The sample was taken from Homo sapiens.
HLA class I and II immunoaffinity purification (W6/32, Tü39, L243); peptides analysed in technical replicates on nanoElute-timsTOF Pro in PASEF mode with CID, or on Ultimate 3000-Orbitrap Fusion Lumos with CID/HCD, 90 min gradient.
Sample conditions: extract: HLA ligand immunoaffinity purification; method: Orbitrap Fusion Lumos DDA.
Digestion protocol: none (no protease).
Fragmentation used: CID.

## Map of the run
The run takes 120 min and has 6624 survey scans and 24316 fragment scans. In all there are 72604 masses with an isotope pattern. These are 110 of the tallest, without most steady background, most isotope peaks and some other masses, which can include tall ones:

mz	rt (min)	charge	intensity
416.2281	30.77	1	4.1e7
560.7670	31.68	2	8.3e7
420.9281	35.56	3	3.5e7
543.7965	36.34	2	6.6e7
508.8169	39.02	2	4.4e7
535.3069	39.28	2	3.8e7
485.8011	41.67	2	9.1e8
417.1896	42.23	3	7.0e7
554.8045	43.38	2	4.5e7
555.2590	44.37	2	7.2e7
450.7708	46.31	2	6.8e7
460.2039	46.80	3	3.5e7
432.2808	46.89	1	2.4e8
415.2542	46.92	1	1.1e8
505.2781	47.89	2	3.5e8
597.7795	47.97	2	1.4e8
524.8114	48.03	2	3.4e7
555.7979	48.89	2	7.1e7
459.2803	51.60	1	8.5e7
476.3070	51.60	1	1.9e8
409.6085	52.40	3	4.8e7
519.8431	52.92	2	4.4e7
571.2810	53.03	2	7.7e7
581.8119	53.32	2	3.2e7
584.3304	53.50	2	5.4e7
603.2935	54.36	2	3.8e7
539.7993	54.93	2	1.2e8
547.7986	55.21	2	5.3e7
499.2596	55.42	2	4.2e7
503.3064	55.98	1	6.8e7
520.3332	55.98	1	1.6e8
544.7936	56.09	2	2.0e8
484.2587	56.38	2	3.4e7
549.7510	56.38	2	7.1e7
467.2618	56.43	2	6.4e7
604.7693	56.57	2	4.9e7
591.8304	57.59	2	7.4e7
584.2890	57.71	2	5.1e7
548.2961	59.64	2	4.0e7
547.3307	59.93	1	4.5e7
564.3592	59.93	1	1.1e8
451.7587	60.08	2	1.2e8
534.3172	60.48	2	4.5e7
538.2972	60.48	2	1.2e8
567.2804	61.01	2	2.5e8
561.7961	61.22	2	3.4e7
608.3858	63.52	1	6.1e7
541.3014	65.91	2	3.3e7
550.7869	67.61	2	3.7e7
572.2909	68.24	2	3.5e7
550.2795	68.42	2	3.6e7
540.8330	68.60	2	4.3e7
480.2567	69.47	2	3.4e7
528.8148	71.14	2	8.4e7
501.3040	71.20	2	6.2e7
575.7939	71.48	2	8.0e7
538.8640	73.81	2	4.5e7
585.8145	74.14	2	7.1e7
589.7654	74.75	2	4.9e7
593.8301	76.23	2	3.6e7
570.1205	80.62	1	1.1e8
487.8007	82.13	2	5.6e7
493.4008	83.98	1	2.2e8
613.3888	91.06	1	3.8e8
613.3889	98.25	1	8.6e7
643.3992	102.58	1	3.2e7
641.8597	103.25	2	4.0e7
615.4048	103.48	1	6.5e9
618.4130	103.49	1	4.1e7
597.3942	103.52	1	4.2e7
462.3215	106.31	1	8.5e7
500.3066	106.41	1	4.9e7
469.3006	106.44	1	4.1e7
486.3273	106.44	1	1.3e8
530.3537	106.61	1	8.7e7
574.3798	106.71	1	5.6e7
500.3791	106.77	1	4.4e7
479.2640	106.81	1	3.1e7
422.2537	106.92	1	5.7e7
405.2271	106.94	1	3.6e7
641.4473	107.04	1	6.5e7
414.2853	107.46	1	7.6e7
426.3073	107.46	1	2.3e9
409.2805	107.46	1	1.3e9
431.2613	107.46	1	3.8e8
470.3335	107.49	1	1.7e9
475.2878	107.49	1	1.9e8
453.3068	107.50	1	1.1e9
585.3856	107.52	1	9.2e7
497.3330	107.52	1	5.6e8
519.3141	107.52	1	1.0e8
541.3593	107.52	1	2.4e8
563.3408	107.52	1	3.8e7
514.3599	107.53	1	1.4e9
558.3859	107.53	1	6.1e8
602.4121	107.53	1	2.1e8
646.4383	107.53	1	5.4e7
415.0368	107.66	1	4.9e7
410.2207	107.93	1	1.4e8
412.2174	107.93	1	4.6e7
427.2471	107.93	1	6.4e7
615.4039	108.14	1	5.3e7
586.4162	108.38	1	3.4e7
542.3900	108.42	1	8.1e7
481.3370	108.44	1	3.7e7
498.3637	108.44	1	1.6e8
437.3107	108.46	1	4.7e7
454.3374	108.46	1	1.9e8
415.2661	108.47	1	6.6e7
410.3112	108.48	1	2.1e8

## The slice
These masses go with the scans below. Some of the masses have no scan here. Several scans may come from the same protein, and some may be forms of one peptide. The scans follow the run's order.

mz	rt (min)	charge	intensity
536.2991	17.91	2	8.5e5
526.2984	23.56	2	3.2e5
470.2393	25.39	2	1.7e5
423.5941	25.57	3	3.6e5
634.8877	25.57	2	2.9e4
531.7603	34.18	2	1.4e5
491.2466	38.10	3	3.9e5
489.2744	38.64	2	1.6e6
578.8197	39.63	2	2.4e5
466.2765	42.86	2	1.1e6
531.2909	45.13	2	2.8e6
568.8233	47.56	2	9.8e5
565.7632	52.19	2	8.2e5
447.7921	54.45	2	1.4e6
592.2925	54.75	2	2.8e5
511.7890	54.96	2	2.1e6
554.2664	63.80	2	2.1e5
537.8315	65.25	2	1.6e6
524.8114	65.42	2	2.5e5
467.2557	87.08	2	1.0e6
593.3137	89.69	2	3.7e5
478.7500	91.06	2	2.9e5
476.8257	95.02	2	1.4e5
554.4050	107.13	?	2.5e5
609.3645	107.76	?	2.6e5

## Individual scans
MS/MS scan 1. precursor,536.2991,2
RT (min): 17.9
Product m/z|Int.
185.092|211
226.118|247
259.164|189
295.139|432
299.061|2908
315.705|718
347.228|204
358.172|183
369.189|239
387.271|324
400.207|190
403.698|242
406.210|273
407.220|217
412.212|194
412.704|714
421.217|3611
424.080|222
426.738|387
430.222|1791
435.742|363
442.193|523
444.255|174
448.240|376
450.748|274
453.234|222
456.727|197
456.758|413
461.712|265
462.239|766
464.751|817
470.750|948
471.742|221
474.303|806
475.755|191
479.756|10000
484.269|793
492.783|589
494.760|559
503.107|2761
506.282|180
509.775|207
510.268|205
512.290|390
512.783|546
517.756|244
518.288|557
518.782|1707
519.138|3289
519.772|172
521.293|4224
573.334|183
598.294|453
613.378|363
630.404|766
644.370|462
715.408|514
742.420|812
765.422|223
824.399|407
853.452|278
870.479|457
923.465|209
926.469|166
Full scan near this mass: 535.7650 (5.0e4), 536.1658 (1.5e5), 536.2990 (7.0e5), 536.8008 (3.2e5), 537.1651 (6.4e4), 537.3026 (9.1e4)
Putative peptide: SPQERSRVL, confident
Source protein: 2-aminomuconic semialdehyde dehydrogenase (ALDH8A1, Q9H2A2)
Ion assignments: b7++ at 421.217, b8++ at 470.750, y6-NH3+ at 742.420, y4+ at 474.303, y8-NH3++ at 484.269, b8-NH3++ at 462.239, y5+ at 630.404, y5++ at 315.705, b7-NH3++ at 412.704, y8++ at 492.783, b4+ at 442.193, y7-NH3+ at 870.479, b5+ at 598.294, b3-H2O+ at 295.139, b7-NH3+ at 824.399, y5-NH3+ at 613.378, y7-NH3++ at 435.742, y3+ at 387.271, b2+ at 185.092, b8-NH3+ at 923.465, b7-H2O++ at 412.212, y7++ at 444.255

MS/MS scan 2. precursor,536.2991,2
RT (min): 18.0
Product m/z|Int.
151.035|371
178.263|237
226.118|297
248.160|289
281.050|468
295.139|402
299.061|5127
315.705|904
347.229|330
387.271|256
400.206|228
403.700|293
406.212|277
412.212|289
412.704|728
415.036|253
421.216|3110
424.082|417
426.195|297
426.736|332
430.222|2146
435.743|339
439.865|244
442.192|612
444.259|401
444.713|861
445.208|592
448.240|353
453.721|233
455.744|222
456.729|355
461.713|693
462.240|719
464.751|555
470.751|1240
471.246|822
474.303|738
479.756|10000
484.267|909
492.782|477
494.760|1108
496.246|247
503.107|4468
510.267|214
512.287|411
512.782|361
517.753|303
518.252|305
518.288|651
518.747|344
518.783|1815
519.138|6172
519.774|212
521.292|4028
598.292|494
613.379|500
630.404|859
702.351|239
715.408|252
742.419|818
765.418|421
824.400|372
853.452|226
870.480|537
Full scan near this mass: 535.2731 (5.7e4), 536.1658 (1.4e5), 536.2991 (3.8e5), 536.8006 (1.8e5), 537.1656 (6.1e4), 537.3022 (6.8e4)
The same precursor as scan 1 and at about the same time. Recurring here: scan 1's b7++, b8++, y3+, y4+, y5+, y5++, y7++ and y8++.
Putative peptide: SPQERSRVL, confident
Source protein: 2-aminomuconic semialdehyde dehydrogenase (ALDH8A1, Q9H2A2)
Ion assignments: b7++ at 421.216, b8++ at 470.751, y8-NH3++ at 484.267, y5++ at 315.705, y5+ at 630.404, y6-NH3+ at 742.419, y4+ at 474.303, b7-NH3++ at 412.704, b8-NH3++ at 462.240, b4+ at 442.192, y7-NH3+ at 870.480, y5-NH3+ at 613.379, b5+ at 598.292, y8++ at 492.782, b3-H2O+ at 295.139, y7++ at 444.259, b7-NH3+ at 824.400, y7-NH3++ at 435.743, b7-H2O++ at 412.212, y3+ at 387.271

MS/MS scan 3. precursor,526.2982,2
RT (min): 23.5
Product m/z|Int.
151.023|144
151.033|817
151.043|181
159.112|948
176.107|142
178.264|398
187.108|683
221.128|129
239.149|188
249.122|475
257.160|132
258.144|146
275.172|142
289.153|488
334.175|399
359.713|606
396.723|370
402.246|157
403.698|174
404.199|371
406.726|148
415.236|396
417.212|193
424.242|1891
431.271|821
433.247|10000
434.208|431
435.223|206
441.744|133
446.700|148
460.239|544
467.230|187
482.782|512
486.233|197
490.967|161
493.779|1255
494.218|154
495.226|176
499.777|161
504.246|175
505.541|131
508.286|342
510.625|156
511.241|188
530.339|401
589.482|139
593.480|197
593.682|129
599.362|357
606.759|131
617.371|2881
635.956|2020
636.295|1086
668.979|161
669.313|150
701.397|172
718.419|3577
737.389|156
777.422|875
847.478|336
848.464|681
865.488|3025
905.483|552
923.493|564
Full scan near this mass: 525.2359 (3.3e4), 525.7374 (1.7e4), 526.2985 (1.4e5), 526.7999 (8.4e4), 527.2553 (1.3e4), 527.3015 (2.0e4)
Putative peptide: SVFTSVRQK, confident
Source protein: SWI/SNF-related matrix-associated actin-dependent regulator of chromatin subfamily A member 4 (SMARCA4, P51532)
Ion assignments: y7++ at 433.247, y6+ at 718.419, y7+ at 865.488, y5+ at 617.371, y7-H2O++ at 424.242, a2+ at 159.112, b7+ at 777.422, y3+ at 431.271, b2+ at 187.108, y7-NH3+ at 848.464, y6++ at 359.713, b8+ at 905.483, y8++ at 482.782, internal FT at 249.122, y4+ at 530.339, b3+ at 334.175, y5-H2O+ at 599.362, y7-H2O+ at 847.478, b4+ at 435.223, b4-H2O+ at 417.212, b5-H2O+ at 504.246, y6-NH3+ at 701.397, y2-NH3+ at 258.144, y2+ at 275.172, y4-NH3++ at 257.160, internal FT-CO at 221.128

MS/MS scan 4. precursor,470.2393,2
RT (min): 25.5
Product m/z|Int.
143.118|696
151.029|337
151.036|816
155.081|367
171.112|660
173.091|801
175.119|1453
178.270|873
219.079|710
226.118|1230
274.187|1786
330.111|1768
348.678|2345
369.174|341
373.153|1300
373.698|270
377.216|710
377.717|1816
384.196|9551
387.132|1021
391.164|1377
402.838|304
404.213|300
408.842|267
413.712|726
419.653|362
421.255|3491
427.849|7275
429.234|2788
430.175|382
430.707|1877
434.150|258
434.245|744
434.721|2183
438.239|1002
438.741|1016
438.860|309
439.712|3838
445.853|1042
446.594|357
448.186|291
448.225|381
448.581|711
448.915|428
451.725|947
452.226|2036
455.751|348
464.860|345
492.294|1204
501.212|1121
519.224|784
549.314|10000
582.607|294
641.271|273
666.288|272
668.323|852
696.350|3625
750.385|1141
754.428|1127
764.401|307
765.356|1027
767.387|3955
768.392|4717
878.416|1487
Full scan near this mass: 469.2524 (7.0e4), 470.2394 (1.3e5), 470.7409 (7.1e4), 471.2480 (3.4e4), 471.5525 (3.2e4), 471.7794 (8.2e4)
Putative peptide: ATAM(ox)GAFVR, confident
Source protein: Succinate dehydrogenase assembly factor 1, mitochondrial (SDHAF1, A6NFY7)
Ion assignments: y5+ at 549.314, y7++ at 384.196, y7+ at 767.387, y6+ at 696.350, y3+ at 421.255, y6++ at 348.678, y8++ at 434.721, y2+ at 274.187, y1+ at 175.119, b4+ at 391.164, b4-H2O+ at 373.153, b3-H2O+ at 226.118, y4+ at 492.294, b6-H2O+ at 501.212, b8+ at 765.356, precursor-CH4SO++ 13C at 438.741, precursor-CH4SO++ at 438.239, b2+ at 173.091, b6+ at 519.224, internal AM(ox) at 219.079, b5-H2O+ at 430.175, b2-H2O+ at 155.081, b5+ at 448.186, b7+ at 666.288

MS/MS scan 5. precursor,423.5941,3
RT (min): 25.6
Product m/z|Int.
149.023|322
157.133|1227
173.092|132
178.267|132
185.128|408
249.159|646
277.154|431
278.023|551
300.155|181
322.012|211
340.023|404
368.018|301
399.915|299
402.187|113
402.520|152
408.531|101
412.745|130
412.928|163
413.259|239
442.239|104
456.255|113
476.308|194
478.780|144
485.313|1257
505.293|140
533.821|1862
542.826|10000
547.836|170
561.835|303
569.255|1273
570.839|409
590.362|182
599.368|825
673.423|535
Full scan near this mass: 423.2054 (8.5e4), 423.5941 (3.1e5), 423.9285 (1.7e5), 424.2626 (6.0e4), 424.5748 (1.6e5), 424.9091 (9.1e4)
Putative peptide: AIDRPSQKLLK, confident
Source protein: Alpha-tubulin N-acetyltransferase 1 (ATAT1, Q5SQI0)
Ion assignments: y9++ at 542.826, y9-H2O++ at 533.821, y8++ at 485.313, a2+ at 157.133, y10++ at 599.368, b2+ at 185.128, b10++ at 561.835, y10+++ at 399.915, y8-H2O++ at 476.308, y10-H2O++ at 590.362, b3+ at 300.155, b9++ at 505.293, b4+ at 456.255

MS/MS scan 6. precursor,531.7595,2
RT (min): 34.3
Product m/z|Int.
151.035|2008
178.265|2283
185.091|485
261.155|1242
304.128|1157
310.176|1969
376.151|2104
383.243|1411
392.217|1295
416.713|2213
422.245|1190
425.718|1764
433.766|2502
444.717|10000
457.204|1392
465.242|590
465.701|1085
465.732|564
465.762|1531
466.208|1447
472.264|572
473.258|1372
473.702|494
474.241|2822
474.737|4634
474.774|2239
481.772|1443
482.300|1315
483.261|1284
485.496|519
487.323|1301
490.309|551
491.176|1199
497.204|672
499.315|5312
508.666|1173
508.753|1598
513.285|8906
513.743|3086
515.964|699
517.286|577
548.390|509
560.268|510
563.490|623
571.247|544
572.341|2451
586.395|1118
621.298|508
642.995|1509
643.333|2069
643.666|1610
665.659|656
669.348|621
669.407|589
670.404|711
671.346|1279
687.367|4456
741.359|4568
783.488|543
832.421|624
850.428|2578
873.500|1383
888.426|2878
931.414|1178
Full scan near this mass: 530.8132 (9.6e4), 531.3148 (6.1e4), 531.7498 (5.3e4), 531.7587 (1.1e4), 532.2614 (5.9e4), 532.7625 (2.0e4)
Putative peptide: DPYDKPNTI, confident
Source protein: Sortilin-related receptor (SORL1, Q92673)
Ion assignments: y6+ at 687.367, y8++ at 474.241, y7+ at 850.428, y5+ at 572.341, y7-H2O++ at 416.713, b3+ at 376.151, y7++ at 425.718, b8++ at 466.208, b8-H2O++ at 457.204, b4+ at 491.176, b8+ at 931.414, y7-H2O+ at 832.421, y8-H2O++ at 465.242, y8-NH3++ at 465.732, a2+ at 185.091

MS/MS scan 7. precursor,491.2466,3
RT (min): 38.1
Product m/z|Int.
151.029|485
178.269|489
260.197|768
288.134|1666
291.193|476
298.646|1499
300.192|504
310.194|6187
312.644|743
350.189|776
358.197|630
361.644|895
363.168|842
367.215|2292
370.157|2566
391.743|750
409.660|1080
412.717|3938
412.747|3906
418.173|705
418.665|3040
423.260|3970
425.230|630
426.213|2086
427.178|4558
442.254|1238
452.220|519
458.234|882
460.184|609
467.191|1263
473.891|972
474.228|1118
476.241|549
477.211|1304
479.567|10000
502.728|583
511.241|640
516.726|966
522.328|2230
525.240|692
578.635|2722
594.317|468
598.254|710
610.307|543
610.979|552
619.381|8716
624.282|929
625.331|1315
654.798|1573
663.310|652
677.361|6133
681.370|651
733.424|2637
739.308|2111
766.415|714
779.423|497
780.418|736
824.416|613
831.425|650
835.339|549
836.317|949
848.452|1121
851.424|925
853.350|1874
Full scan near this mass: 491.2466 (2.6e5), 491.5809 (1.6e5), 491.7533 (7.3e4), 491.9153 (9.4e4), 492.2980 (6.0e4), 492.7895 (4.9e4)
Putative peptide: KSM(ox)NFDNPVYLK, confident
Source protein: Very low-density lipoprotein receptor (VLDLR, P98155)
Ion assignments: y5+ at 619.381, y5++ at 310.194, b7++ at 427.178, y3+ at 423.260, b7-NH3++ at 418.665, y6+ at 733.424, b6++ at 370.157, y6++ at 367.215, y4+ at 522.328, b6+ at 739.308, b7+ at 853.350, b11-NH3++ at 654.798, b4+ at 477.211, b8-NH3++ at 467.191, y7+ at 848.452, b9-NH3++ at 516.726, b7-NH3+ at 836.317, b5+ at 624.282, b6-NH3++ at 361.644, b3+ at 363.168, y2+ at 260.197, b5++ at 312.644, b10-NH3++ at 598.254, b7-H2O++ at 418.173, b9++ at 525.240, b11++ at 663.310, y7-NH3+ at 831.425, b4-NH3+ at 460.184, b7-H2O+ at 835.339

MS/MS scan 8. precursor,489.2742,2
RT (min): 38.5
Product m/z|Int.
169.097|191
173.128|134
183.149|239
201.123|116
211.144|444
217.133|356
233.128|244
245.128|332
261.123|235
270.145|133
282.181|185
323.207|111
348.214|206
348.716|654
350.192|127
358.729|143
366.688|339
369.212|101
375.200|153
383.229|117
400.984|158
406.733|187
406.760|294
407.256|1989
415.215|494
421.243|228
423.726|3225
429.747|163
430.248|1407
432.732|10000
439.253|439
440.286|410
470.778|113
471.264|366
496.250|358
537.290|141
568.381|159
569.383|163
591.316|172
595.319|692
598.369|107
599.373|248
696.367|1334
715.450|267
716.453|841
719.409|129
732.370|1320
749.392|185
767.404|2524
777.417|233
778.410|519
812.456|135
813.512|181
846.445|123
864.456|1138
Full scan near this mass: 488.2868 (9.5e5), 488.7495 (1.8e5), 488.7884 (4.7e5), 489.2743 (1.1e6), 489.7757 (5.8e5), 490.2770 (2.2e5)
Putative peptide: IPATVRSSF, confident
Source protein: 2-aminomuconic semialdehyde dehydrogenase (ALDH8A1, Q9H2A2)
Ion assignments: y8++ at 432.732, y8-H2O++ at 423.726, y7+ at 767.404, y6+ at 696.367, y8+ at 864.456, y5+ at 595.319, b2+ at 211.144, y4+ at 496.250, a2+ at 183.149, internal PA at 169.097, b8++ at 406.733, b3+ at 282.181, y7-H2O+ at 749.392, y7-H2O++ at 375.200, b8+ at 812.456, internal TV-CO at 173.128, internal PAT at 270.145, y8-H2O+ at 846.445, b4+ at 383.229, internal TV at 201.123, internal PATV at 369.212

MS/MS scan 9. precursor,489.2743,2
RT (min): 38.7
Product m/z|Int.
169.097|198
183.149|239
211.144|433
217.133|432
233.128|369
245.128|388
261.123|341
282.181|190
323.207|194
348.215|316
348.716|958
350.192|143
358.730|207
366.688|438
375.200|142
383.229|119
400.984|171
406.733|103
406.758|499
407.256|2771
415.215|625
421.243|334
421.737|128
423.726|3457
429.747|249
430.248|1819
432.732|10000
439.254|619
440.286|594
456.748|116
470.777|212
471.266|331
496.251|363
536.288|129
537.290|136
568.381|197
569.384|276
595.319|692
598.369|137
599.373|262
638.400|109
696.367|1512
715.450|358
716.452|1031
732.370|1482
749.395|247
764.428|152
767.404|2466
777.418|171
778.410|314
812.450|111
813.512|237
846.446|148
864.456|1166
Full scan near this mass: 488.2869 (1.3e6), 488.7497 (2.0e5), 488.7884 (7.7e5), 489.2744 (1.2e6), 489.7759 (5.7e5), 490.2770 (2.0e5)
The same precursor as scan 8 and at about the same time. Recurring here: scan 8's b4+, b8++, y4+, y5+, y6+, y7+, y8+ and y8++.
Putative peptide: IPATVRSSF, confident
Source protein: 2-aminomuconic semialdehyde dehydrogenase (ALDH8A1, Q9H2A2)
Ion assignments: y8++ at 432.732, y8-H2O++ at 423.726, y7+ at 767.404, y6+ at 696.367, y8+ at 864.456, y5+ at 595.319, b2+ at 211.144, y4+ at 496.251, y7-H2O+ at 749.395, a2+ at 183.149, internal PA at 169.097, b3+ at 282.181, y8-H2O+ at 846.446, y7-H2O++ at 375.200, b4+ at 383.229, b6+ at 638.400, b8++ at 406.733
Probably mixed in: YPFKPPKV (2+), giving b2+ at 261.123, y4+ at 440.286, b4+ at 536.288, y5+ at 568.381, y6+ at 715.450

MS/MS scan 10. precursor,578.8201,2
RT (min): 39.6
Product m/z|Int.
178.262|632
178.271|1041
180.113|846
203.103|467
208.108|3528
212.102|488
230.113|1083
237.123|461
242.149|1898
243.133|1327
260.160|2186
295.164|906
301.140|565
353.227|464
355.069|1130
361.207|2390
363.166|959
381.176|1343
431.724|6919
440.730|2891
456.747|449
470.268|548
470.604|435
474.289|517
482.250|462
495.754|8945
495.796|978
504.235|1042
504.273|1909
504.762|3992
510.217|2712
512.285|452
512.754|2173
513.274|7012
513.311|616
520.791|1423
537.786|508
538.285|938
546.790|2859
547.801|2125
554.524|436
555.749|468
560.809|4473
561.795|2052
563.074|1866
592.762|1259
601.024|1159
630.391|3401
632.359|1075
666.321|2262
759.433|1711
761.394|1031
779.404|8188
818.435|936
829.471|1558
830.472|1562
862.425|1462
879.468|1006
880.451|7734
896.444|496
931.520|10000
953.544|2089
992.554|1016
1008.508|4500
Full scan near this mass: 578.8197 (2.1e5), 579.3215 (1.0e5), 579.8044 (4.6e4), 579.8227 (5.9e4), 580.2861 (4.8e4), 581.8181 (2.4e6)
Putative peptide: QPTAERITQL, confident
Source protein: 2-aminomuconic semialdehyde dehydrogenase (ALDH8A1, Q9H2A2)
Ion assignments: y8+ at 931.520, b7-NH3+ at 779.404, b8-NH3+ at 880.451, b9++ at 513.274, b9-NH3+ at 1008.508, b9-NH3++ at 504.762, b2-H2O+ at 208.108, y5+ at 630.391, b8-NH3++ at 440.730, b5-NH3+ at 510.217, y3+ at 361.207, b6-NH3+ at 666.321, y2+ at 260.160, y2-H2O+ at 242.149, y6+ at 759.433, y7+ at 830.472, b4-NH3+ at 381.176, y2-NH3+ at 243.133, internal TQ at 230.113, b8-H2O+ at 879.468, internal AERI at 470.268, y4+ at 474.289, internal TQ-H2O at 212.102

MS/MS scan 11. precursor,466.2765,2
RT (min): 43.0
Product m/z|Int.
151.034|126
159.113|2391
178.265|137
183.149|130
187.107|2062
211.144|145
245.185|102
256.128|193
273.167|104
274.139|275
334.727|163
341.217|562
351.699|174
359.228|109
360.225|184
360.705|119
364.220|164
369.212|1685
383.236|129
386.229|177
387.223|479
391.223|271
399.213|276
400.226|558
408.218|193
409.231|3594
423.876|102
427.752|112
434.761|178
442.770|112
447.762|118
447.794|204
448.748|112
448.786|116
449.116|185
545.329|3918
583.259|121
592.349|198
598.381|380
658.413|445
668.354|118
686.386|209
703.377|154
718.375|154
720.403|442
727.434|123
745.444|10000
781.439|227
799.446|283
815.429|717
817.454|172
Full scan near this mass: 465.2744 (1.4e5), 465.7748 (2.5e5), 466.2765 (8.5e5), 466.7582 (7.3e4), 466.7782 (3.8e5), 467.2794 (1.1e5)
Putative peptide: VSSLVSNLL, probable
Source protein: Folliculin-interacting protein 1 (FNIP1, Q8TF40)
Ion assignments: y7+ at 745.444, y5+ at 545.329, a2+ at 159.113, b2+ at 187.107, b4-H2O+ at 369.212, y3-H2O+ at 341.217, b4+ at 387.223, y6+ at 658.413, b3+ at 274.139, b3-H2O+ at 256.128, y7-H2O+ at 727.434, y3+ at 359.228, y2+ at 245.185

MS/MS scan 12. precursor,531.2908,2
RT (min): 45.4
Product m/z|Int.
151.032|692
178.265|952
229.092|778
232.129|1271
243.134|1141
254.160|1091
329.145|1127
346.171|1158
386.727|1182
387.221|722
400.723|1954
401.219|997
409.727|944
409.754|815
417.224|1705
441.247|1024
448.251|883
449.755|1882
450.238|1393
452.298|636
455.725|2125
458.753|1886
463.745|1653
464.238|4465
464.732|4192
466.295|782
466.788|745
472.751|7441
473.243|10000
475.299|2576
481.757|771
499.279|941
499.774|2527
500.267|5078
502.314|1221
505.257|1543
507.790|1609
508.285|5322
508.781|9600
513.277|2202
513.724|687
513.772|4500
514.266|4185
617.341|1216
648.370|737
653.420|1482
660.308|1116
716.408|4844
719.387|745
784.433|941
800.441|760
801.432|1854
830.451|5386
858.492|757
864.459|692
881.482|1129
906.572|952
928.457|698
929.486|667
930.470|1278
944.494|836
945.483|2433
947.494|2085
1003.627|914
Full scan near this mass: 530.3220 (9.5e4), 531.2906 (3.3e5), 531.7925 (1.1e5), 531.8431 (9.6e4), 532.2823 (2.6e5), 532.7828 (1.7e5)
Putative peptide: YPRISVNNV, confident
Source protein: Cathepsin D (CTSD, P07339)
Ion assignments: b8++ at 472.751, b7+ at 830.451, b6+ at 716.408, b8-NH3++ at 464.238, y5-H2O+ at 514.266, b4-NH3+ at 513.277, y8++ at 449.755, b3+ at 417.224, b8-H2O++ at 463.745, y2+ at 232.129, b5+ at 617.341, y3+ at 346.171, y8-NH3+ at 881.482, y3-NH3+ at 329.145, y8-NH3++ at 441.247, y7-NH3+ at 784.433, b8+ at 944.494

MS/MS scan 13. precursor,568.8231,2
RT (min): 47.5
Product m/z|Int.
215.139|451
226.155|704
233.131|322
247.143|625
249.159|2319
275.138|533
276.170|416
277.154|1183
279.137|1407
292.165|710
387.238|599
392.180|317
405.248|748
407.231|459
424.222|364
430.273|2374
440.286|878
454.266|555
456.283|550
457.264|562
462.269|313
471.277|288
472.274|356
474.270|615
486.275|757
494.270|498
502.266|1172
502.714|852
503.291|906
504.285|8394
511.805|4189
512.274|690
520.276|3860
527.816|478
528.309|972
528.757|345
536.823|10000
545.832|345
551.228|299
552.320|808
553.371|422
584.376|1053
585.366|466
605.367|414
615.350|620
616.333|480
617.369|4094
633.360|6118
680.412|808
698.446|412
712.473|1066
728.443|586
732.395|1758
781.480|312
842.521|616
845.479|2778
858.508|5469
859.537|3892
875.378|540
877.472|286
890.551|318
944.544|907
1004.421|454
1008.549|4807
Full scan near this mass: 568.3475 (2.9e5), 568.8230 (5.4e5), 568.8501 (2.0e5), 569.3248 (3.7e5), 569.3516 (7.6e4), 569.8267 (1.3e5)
Putative peptide: KYLDIPKM(ox)L, confident
Source protein: Alpha-actinin-4 (ACTN4, O43707) (or a close relative)
Ion assignments: precursor-CH4SO++ at 536.823, y4+ at 504.285, b5+ at 633.360, b7+ at 858.508, y8+ at 1008.549, y5+ at 617.369, b4+ at 520.276, y7+ at 845.479, y6+ at 732.395, y2+ at 279.137, b4-H2O+ at 502.266, y8-CH4SO+ at 944.544, y4-CH4SO+ at 440.286, y4-H2O+ at 486.275, b3+ at 405.248, b2+ at 292.165, internal PK at 226.155, b5-H2O+ at 615.350, b3-H2O+ at 387.238, internal DIPK at 454.266, b2-NH3+ at 275.138, b8-H2O++ at 494.270, b5-NH3+ at 616.333, y3+ at 407.231, y2-CH4SO+ at 215.139, y5-CH4SO+ at 553.371, a5+ at 605.367, internal YLD at 392.180, y7-CH4SO+ at 781.480
Probably mixed in: IYFKKPLNI (2+), giving b2+ at 277.154, b3+ at 424.222, y4+ at 456.283, b4+ at 552.320, y5+ at 584.376, b5+ at 680.412, y6+ at 712.473, y7+ at 859.537, b7+ at 890.551

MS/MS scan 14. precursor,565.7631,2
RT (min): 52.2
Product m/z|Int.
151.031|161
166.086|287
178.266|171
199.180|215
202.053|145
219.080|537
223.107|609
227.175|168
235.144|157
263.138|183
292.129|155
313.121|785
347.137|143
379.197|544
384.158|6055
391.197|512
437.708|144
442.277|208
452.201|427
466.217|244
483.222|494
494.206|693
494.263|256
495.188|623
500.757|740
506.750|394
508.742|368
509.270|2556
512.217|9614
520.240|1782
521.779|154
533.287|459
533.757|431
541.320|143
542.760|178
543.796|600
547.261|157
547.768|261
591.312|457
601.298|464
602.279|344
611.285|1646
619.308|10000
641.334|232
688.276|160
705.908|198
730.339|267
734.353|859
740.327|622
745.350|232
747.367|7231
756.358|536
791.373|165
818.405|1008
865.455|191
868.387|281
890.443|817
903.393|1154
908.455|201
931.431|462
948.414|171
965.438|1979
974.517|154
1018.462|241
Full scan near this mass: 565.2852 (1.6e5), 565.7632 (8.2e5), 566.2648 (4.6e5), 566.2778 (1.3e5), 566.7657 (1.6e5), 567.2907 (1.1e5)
Putative peptide: VYQEVQAM(ox)F, confident
Source protein: Protein FAM98B (FAM98B, Q52LJ0)
Ion assignments: b5+ at 619.308, y4+ at 512.217, b6+ at 747.367, y3+ at 384.158, b8+ at 965.438, b4+ at 520.240, y5+ at 611.285, b7+ at 818.405, y2+ at 313.121, y4-H2O+ at 494.206, y4-NH3+ at 495.188, y6+ at 740.327, internal AM(ox) at 219.080, b3+ at 391.197, b5-H2O+ at 601.298, a5+ at 591.312, b5-NH3+ at 602.279, y1+ at 166.086, y7+ at 868.387, b6-NH3+ at 730.339, b2+ at 263.138, b8-NH3+ at 948.414, a2+ at 235.144, internal YQ at 292.129, internal QAM(ox) at 347.137

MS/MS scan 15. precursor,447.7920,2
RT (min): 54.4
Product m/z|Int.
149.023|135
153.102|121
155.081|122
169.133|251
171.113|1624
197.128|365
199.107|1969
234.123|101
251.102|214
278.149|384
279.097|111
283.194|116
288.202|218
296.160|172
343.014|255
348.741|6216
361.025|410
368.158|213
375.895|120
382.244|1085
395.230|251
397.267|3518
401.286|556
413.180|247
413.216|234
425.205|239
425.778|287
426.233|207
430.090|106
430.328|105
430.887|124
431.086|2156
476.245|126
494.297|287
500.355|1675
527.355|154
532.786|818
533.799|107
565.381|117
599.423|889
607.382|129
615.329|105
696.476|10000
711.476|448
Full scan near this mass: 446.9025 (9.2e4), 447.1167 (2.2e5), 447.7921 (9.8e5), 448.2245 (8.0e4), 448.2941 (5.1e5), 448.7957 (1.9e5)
Putative peptide: TPPVVLRL, confident
Source protein: Nucleophosmin (NPM1, P06748)
Ion assignments: y6+ at 696.476, y6++ at 348.741, y7++ at 397.267, b2+ at 199.107, y4+ at 500.355, a2+ at 171.113, b7++ at 382.244, y5+ at 599.423, y3+ at 401.286, b3-H2O+ at 278.149, internal PV at 197.128, b5+ at 494.297, internal PV-CO at 169.133, b4+ at 395.230, y2+ at 288.202, b3+ at 296.160, b6+ at 607.382, internal PVVLR at 565.381

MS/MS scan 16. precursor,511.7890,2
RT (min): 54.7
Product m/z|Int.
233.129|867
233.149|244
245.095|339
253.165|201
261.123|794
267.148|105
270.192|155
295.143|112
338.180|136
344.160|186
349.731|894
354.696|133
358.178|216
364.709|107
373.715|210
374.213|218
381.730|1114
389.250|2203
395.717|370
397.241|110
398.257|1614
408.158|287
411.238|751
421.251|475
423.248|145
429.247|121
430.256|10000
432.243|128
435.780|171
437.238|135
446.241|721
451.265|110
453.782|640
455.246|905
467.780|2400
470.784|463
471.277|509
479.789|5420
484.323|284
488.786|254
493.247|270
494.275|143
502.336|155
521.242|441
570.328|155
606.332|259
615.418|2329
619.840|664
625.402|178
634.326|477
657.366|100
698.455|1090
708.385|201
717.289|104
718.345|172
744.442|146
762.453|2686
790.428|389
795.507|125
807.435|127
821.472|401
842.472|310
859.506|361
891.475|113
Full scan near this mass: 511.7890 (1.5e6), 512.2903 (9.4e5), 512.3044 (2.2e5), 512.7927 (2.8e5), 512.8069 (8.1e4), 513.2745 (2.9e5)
Putative peptide: YPM(ox)LIRTI, confident
Source protein: DnaJ homolog subfamily C member 13 (DNAJC13, O75165)
Ion assignments: y7++ at 430.256, precursor-CH4SO++ at 479.789, y6+ at 762.453, y5+ at 615.418, y3+ at 389.250, y7-CH4SO++ at 398.257, y6++ at 381.730, y6-CH4SO+ at 698.455, y6-CH4SO++ at 349.731, a2+ at 233.129, b2+ at 261.123, b7++ at 446.241, b5+ at 634.326, y7-H2O++ at 421.251, b4+ at 521.242, b6+ at 790.428, b6++ at 395.717, y7+ at 859.506, internal PM(ox) at 245.095, y7-NH3+ at 842.472, b3+ at 408.158, y4-H2O+ at 484.323, a4+ at 493.247, a5+ at 606.332, y2+ at 233.149, internal M(ox)LI at 374.213, internal PM(ox)L at 358.178, b3-CH4SO+ at 344.160, internal IR at 270.192, b5-CH4SO+ at 570.328, y4+ at 502.336, y6-H2O+ at 744.442, b7-H2O++ at 437.238, y7-CH4SO+ at 795.507, b7+ at 891.475

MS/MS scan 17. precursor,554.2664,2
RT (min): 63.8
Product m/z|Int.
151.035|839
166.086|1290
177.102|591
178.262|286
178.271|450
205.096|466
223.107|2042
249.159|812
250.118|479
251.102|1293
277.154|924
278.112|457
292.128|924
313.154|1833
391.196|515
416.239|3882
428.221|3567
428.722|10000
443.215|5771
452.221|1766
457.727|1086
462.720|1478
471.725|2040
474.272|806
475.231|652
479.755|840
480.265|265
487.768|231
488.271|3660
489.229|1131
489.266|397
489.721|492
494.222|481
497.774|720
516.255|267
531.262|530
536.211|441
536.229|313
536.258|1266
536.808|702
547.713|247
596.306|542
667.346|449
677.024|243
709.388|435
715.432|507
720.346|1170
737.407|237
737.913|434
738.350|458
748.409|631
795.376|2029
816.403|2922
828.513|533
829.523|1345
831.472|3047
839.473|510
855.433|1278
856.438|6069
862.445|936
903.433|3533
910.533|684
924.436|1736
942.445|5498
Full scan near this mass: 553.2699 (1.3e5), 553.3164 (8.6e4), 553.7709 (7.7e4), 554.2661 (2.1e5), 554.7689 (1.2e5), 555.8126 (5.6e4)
Putative peptide: GFSPRSYFF, probable
Source protein: Integral membrane protein GPR137B (GPR137B, O60478)
Ion assignments: y7-H2O++ at 443.215, b8+ at 942.445, internal SPRS at 428.221, y7+ at 903.433, y6+ at 816.403, b8++ at 471.725, b7+ at 795.376, y2+ at 313.154, y7++ at 452.221, b8-H2O+ at 924.436, b8-H2O++ at 462.720, y1+ at 166.086, b3+ at 292.128, a2+ at 177.102, b2+ at 205.096

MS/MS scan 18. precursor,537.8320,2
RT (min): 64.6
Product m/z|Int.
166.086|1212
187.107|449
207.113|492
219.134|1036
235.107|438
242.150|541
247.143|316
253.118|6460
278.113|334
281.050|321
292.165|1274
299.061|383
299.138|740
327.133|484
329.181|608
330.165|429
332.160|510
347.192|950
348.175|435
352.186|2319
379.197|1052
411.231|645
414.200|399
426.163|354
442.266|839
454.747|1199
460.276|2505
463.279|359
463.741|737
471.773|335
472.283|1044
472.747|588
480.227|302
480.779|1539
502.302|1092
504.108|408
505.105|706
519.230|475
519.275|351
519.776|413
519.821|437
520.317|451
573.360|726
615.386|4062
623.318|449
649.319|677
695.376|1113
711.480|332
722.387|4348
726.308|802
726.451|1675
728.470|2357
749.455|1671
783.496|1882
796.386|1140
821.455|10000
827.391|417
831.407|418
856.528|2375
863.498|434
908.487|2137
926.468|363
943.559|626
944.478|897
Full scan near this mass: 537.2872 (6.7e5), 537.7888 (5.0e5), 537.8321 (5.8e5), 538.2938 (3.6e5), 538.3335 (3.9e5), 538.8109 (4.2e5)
Putative peptide: KYPLLLQSI, confident
Source protein: Rho guanine nucleotide exchange factor 1 (ARHGEF1, Q92888)
Ion assignments: b5+ at 615.386, y4+ at 460.276, b7+ at 856.528, b6+ at 728.470, y7+ at 783.496, b2+ at 292.165, b4+ at 502.302, b8++ at 472.283, y2+ at 219.134, y3+ at 347.192, y4-H2O+ at 442.266, y5+ at 573.360, b8+ at 943.559, y3-H2O+ at 329.181, y3-NH3+ at 330.165, b8-H2O++ at 463.279
Probably mixed in: KYSPFVVSF (2+), giving y1+ at 166.086, y2+ at 253.118, y3+ at 352.186, b3+ at 379.197, b5+ at 623.318, y6+ at 695.376, b6+ at 722.387, b7+ at 821.455, b8+ at 908.487

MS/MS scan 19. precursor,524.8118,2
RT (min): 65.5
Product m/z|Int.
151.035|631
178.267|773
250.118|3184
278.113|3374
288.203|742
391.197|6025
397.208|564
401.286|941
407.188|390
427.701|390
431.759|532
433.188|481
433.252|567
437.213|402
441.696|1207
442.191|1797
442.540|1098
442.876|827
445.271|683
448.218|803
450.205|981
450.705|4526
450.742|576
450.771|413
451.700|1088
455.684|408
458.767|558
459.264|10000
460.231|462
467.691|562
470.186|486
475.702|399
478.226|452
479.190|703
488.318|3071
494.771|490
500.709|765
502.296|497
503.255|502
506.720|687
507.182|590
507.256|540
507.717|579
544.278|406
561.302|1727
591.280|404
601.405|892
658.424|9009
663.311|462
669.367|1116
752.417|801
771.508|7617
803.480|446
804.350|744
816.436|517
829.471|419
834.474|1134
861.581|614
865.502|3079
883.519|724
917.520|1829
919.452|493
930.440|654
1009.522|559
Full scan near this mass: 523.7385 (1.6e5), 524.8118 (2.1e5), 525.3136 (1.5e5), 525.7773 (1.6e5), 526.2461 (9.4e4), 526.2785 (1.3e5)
Putative peptide: NYIGISLRI, confident
Source protein: DnaJ homolog subfamily C member 13 (DNAJC13, O75165)
Ion assignments: b8++ at 459.264, y6+ at 658.424, y7+ at 771.508, b3+ at 391.197, b2+ at 278.113, a2+ at 250.118, y4+ at 488.318, b8+ at 917.520, b5+ at 561.302, y3+ at 401.286, y5+ at 601.405, b4+ at 448.218, y2+ at 288.203, b5-NH3+ at 544.278

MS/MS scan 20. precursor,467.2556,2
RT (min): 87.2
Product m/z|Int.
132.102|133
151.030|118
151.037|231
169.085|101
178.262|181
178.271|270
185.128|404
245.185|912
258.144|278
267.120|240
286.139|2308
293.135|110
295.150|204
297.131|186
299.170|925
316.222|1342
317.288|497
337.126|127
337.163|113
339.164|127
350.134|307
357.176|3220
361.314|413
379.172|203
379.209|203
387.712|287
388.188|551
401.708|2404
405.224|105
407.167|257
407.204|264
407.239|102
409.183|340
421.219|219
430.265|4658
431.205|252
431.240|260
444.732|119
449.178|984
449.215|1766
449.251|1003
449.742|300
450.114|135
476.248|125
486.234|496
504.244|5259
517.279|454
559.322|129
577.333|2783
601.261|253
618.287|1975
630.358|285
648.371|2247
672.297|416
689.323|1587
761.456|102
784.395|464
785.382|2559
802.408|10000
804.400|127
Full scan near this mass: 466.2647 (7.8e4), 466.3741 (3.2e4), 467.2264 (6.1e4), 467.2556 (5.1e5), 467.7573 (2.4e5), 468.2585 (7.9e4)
Putative peptide: DGLAFNALI, confident
Source protein: Alpha-actinin-4 (ACTN4, O43707) (or a close relative)
Ion assignments: b8+ at 802.408, b5+ at 504.244, y4+ at 430.265, b4+ at 357.176, y5+ at 577.333, b8-NH3+ at 785.382, b3+ at 286.139, y6+ at 648.371, b6+ at 618.287, b7+ at 689.323, y3+ at 316.222, internal NAL at 299.170, y2+ at 245.185, b5-H2O+ at 486.234, b8-H2O+ at 784.395, b7-NH3+ at 672.297, internal LA at 185.128, a3+ at 258.144, b6-NH3+ at 601.261, y1+ at 132.102, b4-H2O+ at 339.164, a5+ at 476.248, y7+ at 761.456

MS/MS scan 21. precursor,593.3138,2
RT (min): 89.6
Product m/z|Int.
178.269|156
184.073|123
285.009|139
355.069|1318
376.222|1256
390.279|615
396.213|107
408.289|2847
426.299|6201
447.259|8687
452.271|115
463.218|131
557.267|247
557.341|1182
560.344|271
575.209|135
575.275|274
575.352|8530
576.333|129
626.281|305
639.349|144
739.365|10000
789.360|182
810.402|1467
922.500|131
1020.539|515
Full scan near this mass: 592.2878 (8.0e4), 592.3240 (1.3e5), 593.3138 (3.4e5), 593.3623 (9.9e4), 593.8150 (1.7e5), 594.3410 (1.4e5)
Putative peptide: IYADYIAPLF, confident
Source protein: CAAX prenyl protease 1 homolog (ZMPSTE24, O75844)
Ion assignments: b6+ at 739.365, y4+ at 447.259, b7+ at 810.402, y3+ at 376.222, b9+ at 1020.539, b5+ at 626.281, y5+ at 560.344, b4+ at 463.218

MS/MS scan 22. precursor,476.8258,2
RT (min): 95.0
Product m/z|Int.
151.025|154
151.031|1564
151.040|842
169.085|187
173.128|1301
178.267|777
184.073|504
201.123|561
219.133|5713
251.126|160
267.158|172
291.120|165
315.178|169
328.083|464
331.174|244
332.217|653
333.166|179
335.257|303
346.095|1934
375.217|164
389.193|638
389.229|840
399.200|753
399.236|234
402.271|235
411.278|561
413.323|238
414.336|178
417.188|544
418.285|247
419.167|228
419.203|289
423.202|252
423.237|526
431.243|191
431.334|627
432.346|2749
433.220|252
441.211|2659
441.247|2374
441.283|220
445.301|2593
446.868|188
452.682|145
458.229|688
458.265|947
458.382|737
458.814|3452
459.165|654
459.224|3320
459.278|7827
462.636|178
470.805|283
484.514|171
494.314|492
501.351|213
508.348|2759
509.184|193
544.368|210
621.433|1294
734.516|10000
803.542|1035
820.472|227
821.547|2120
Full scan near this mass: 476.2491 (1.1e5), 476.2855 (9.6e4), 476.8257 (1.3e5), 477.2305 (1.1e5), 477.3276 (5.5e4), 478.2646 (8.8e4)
Putative peptide: VPLVVLISI, possible; else LPLAIIISL, unlikely; else LAPLLLLSL, unlikely
Source protein: Ninjurin-1 (NINJ1, Q92982), if the peptide is right
Ion assignments, assuming the first: b7+ at 734.516, y2+ at 219.133, b5+ at 508.348, y4+ at 445.301, b8+ at 821.547, b6+ at 621.433, b8-H2O+ at 803.542, y3+ at 332.217, y2-H2O+ at 201.123, y5+ at 544.368

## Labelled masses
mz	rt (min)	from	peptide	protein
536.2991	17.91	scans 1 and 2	SPQERSRVL	ALDH8A1
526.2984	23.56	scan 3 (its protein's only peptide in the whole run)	SVFTSVRQK	SMARCA4 (rests on one peptide)
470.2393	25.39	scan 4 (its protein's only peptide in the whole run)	ATAM(ox)GAFVR	SDHAF1 (rests on one peptide)
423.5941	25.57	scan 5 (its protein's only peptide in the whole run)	AIDRPSQKLLK	ATAT1 (rests on one peptide)
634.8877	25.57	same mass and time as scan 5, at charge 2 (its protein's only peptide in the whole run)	AIDRPSQKLLK	ATAT1 (rests on one peptide)
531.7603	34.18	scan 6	DPYDKPNTI	SORL1
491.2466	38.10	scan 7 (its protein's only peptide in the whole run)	KSM(ox)NFDNPVYLK	VLDLR (rests on one peptide)
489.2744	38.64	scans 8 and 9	IPATVRSSF	ALDH8A1
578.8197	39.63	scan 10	QPTAERITQL	ALDH8A1
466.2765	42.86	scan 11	VSSLVSNLL	FNIP1
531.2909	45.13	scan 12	YPRISVNNV	CTSD
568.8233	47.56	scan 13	KYLDIPKM(ox)L	ACTN4 (or a close relative)
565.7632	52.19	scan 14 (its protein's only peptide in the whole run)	VYQEVQAM(ox)F	FAM98B (rests on one peptide)
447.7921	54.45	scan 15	TPPVVLRL	NPM1
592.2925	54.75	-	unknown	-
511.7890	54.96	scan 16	YPM(ox)LIRTI	DNAJC13
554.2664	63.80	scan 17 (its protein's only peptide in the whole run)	GFSPRSYFF	GPR137B (rests on one peptide)
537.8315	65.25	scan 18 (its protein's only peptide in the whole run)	KYPLLLQSI	ARHGEF1 (rests on one peptide)
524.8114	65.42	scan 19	NYIGISLRI	DNAJC13
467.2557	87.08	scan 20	DGLAFNALI	ACTN4 (or a close relative)
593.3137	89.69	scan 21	IYADYIAPLF	ZMPSTE24
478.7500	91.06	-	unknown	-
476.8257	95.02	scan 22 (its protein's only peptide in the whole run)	VPLVVLISI (uncertain)	NINJ1, if the peptide is right (rests on one peptide)
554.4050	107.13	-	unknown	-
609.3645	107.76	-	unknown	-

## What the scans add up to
- Scans 1, 2, 8, 9 and 10: 3 peptides of 2-aminomuconic semialdehyde dehydrogenase (ALDH8A1, Q9H2A2). These scans cover residues 65-73, 233-242 and 272-280 of its 487 residues.
- Scans 13 and 20: 2 peptides of Alpha-actinin-4 (ACTN4, O43707). These scans cover residues 194-202 and 233-241 of its 911 residues. Each could also come from a close relative.
- Scans 16 and 19: 2 peptides of DnaJ homolog subfamily C member 13 (DNAJC13, O75165). These scans cover residues 200-208 and 1395-1402 of its 2243 residues.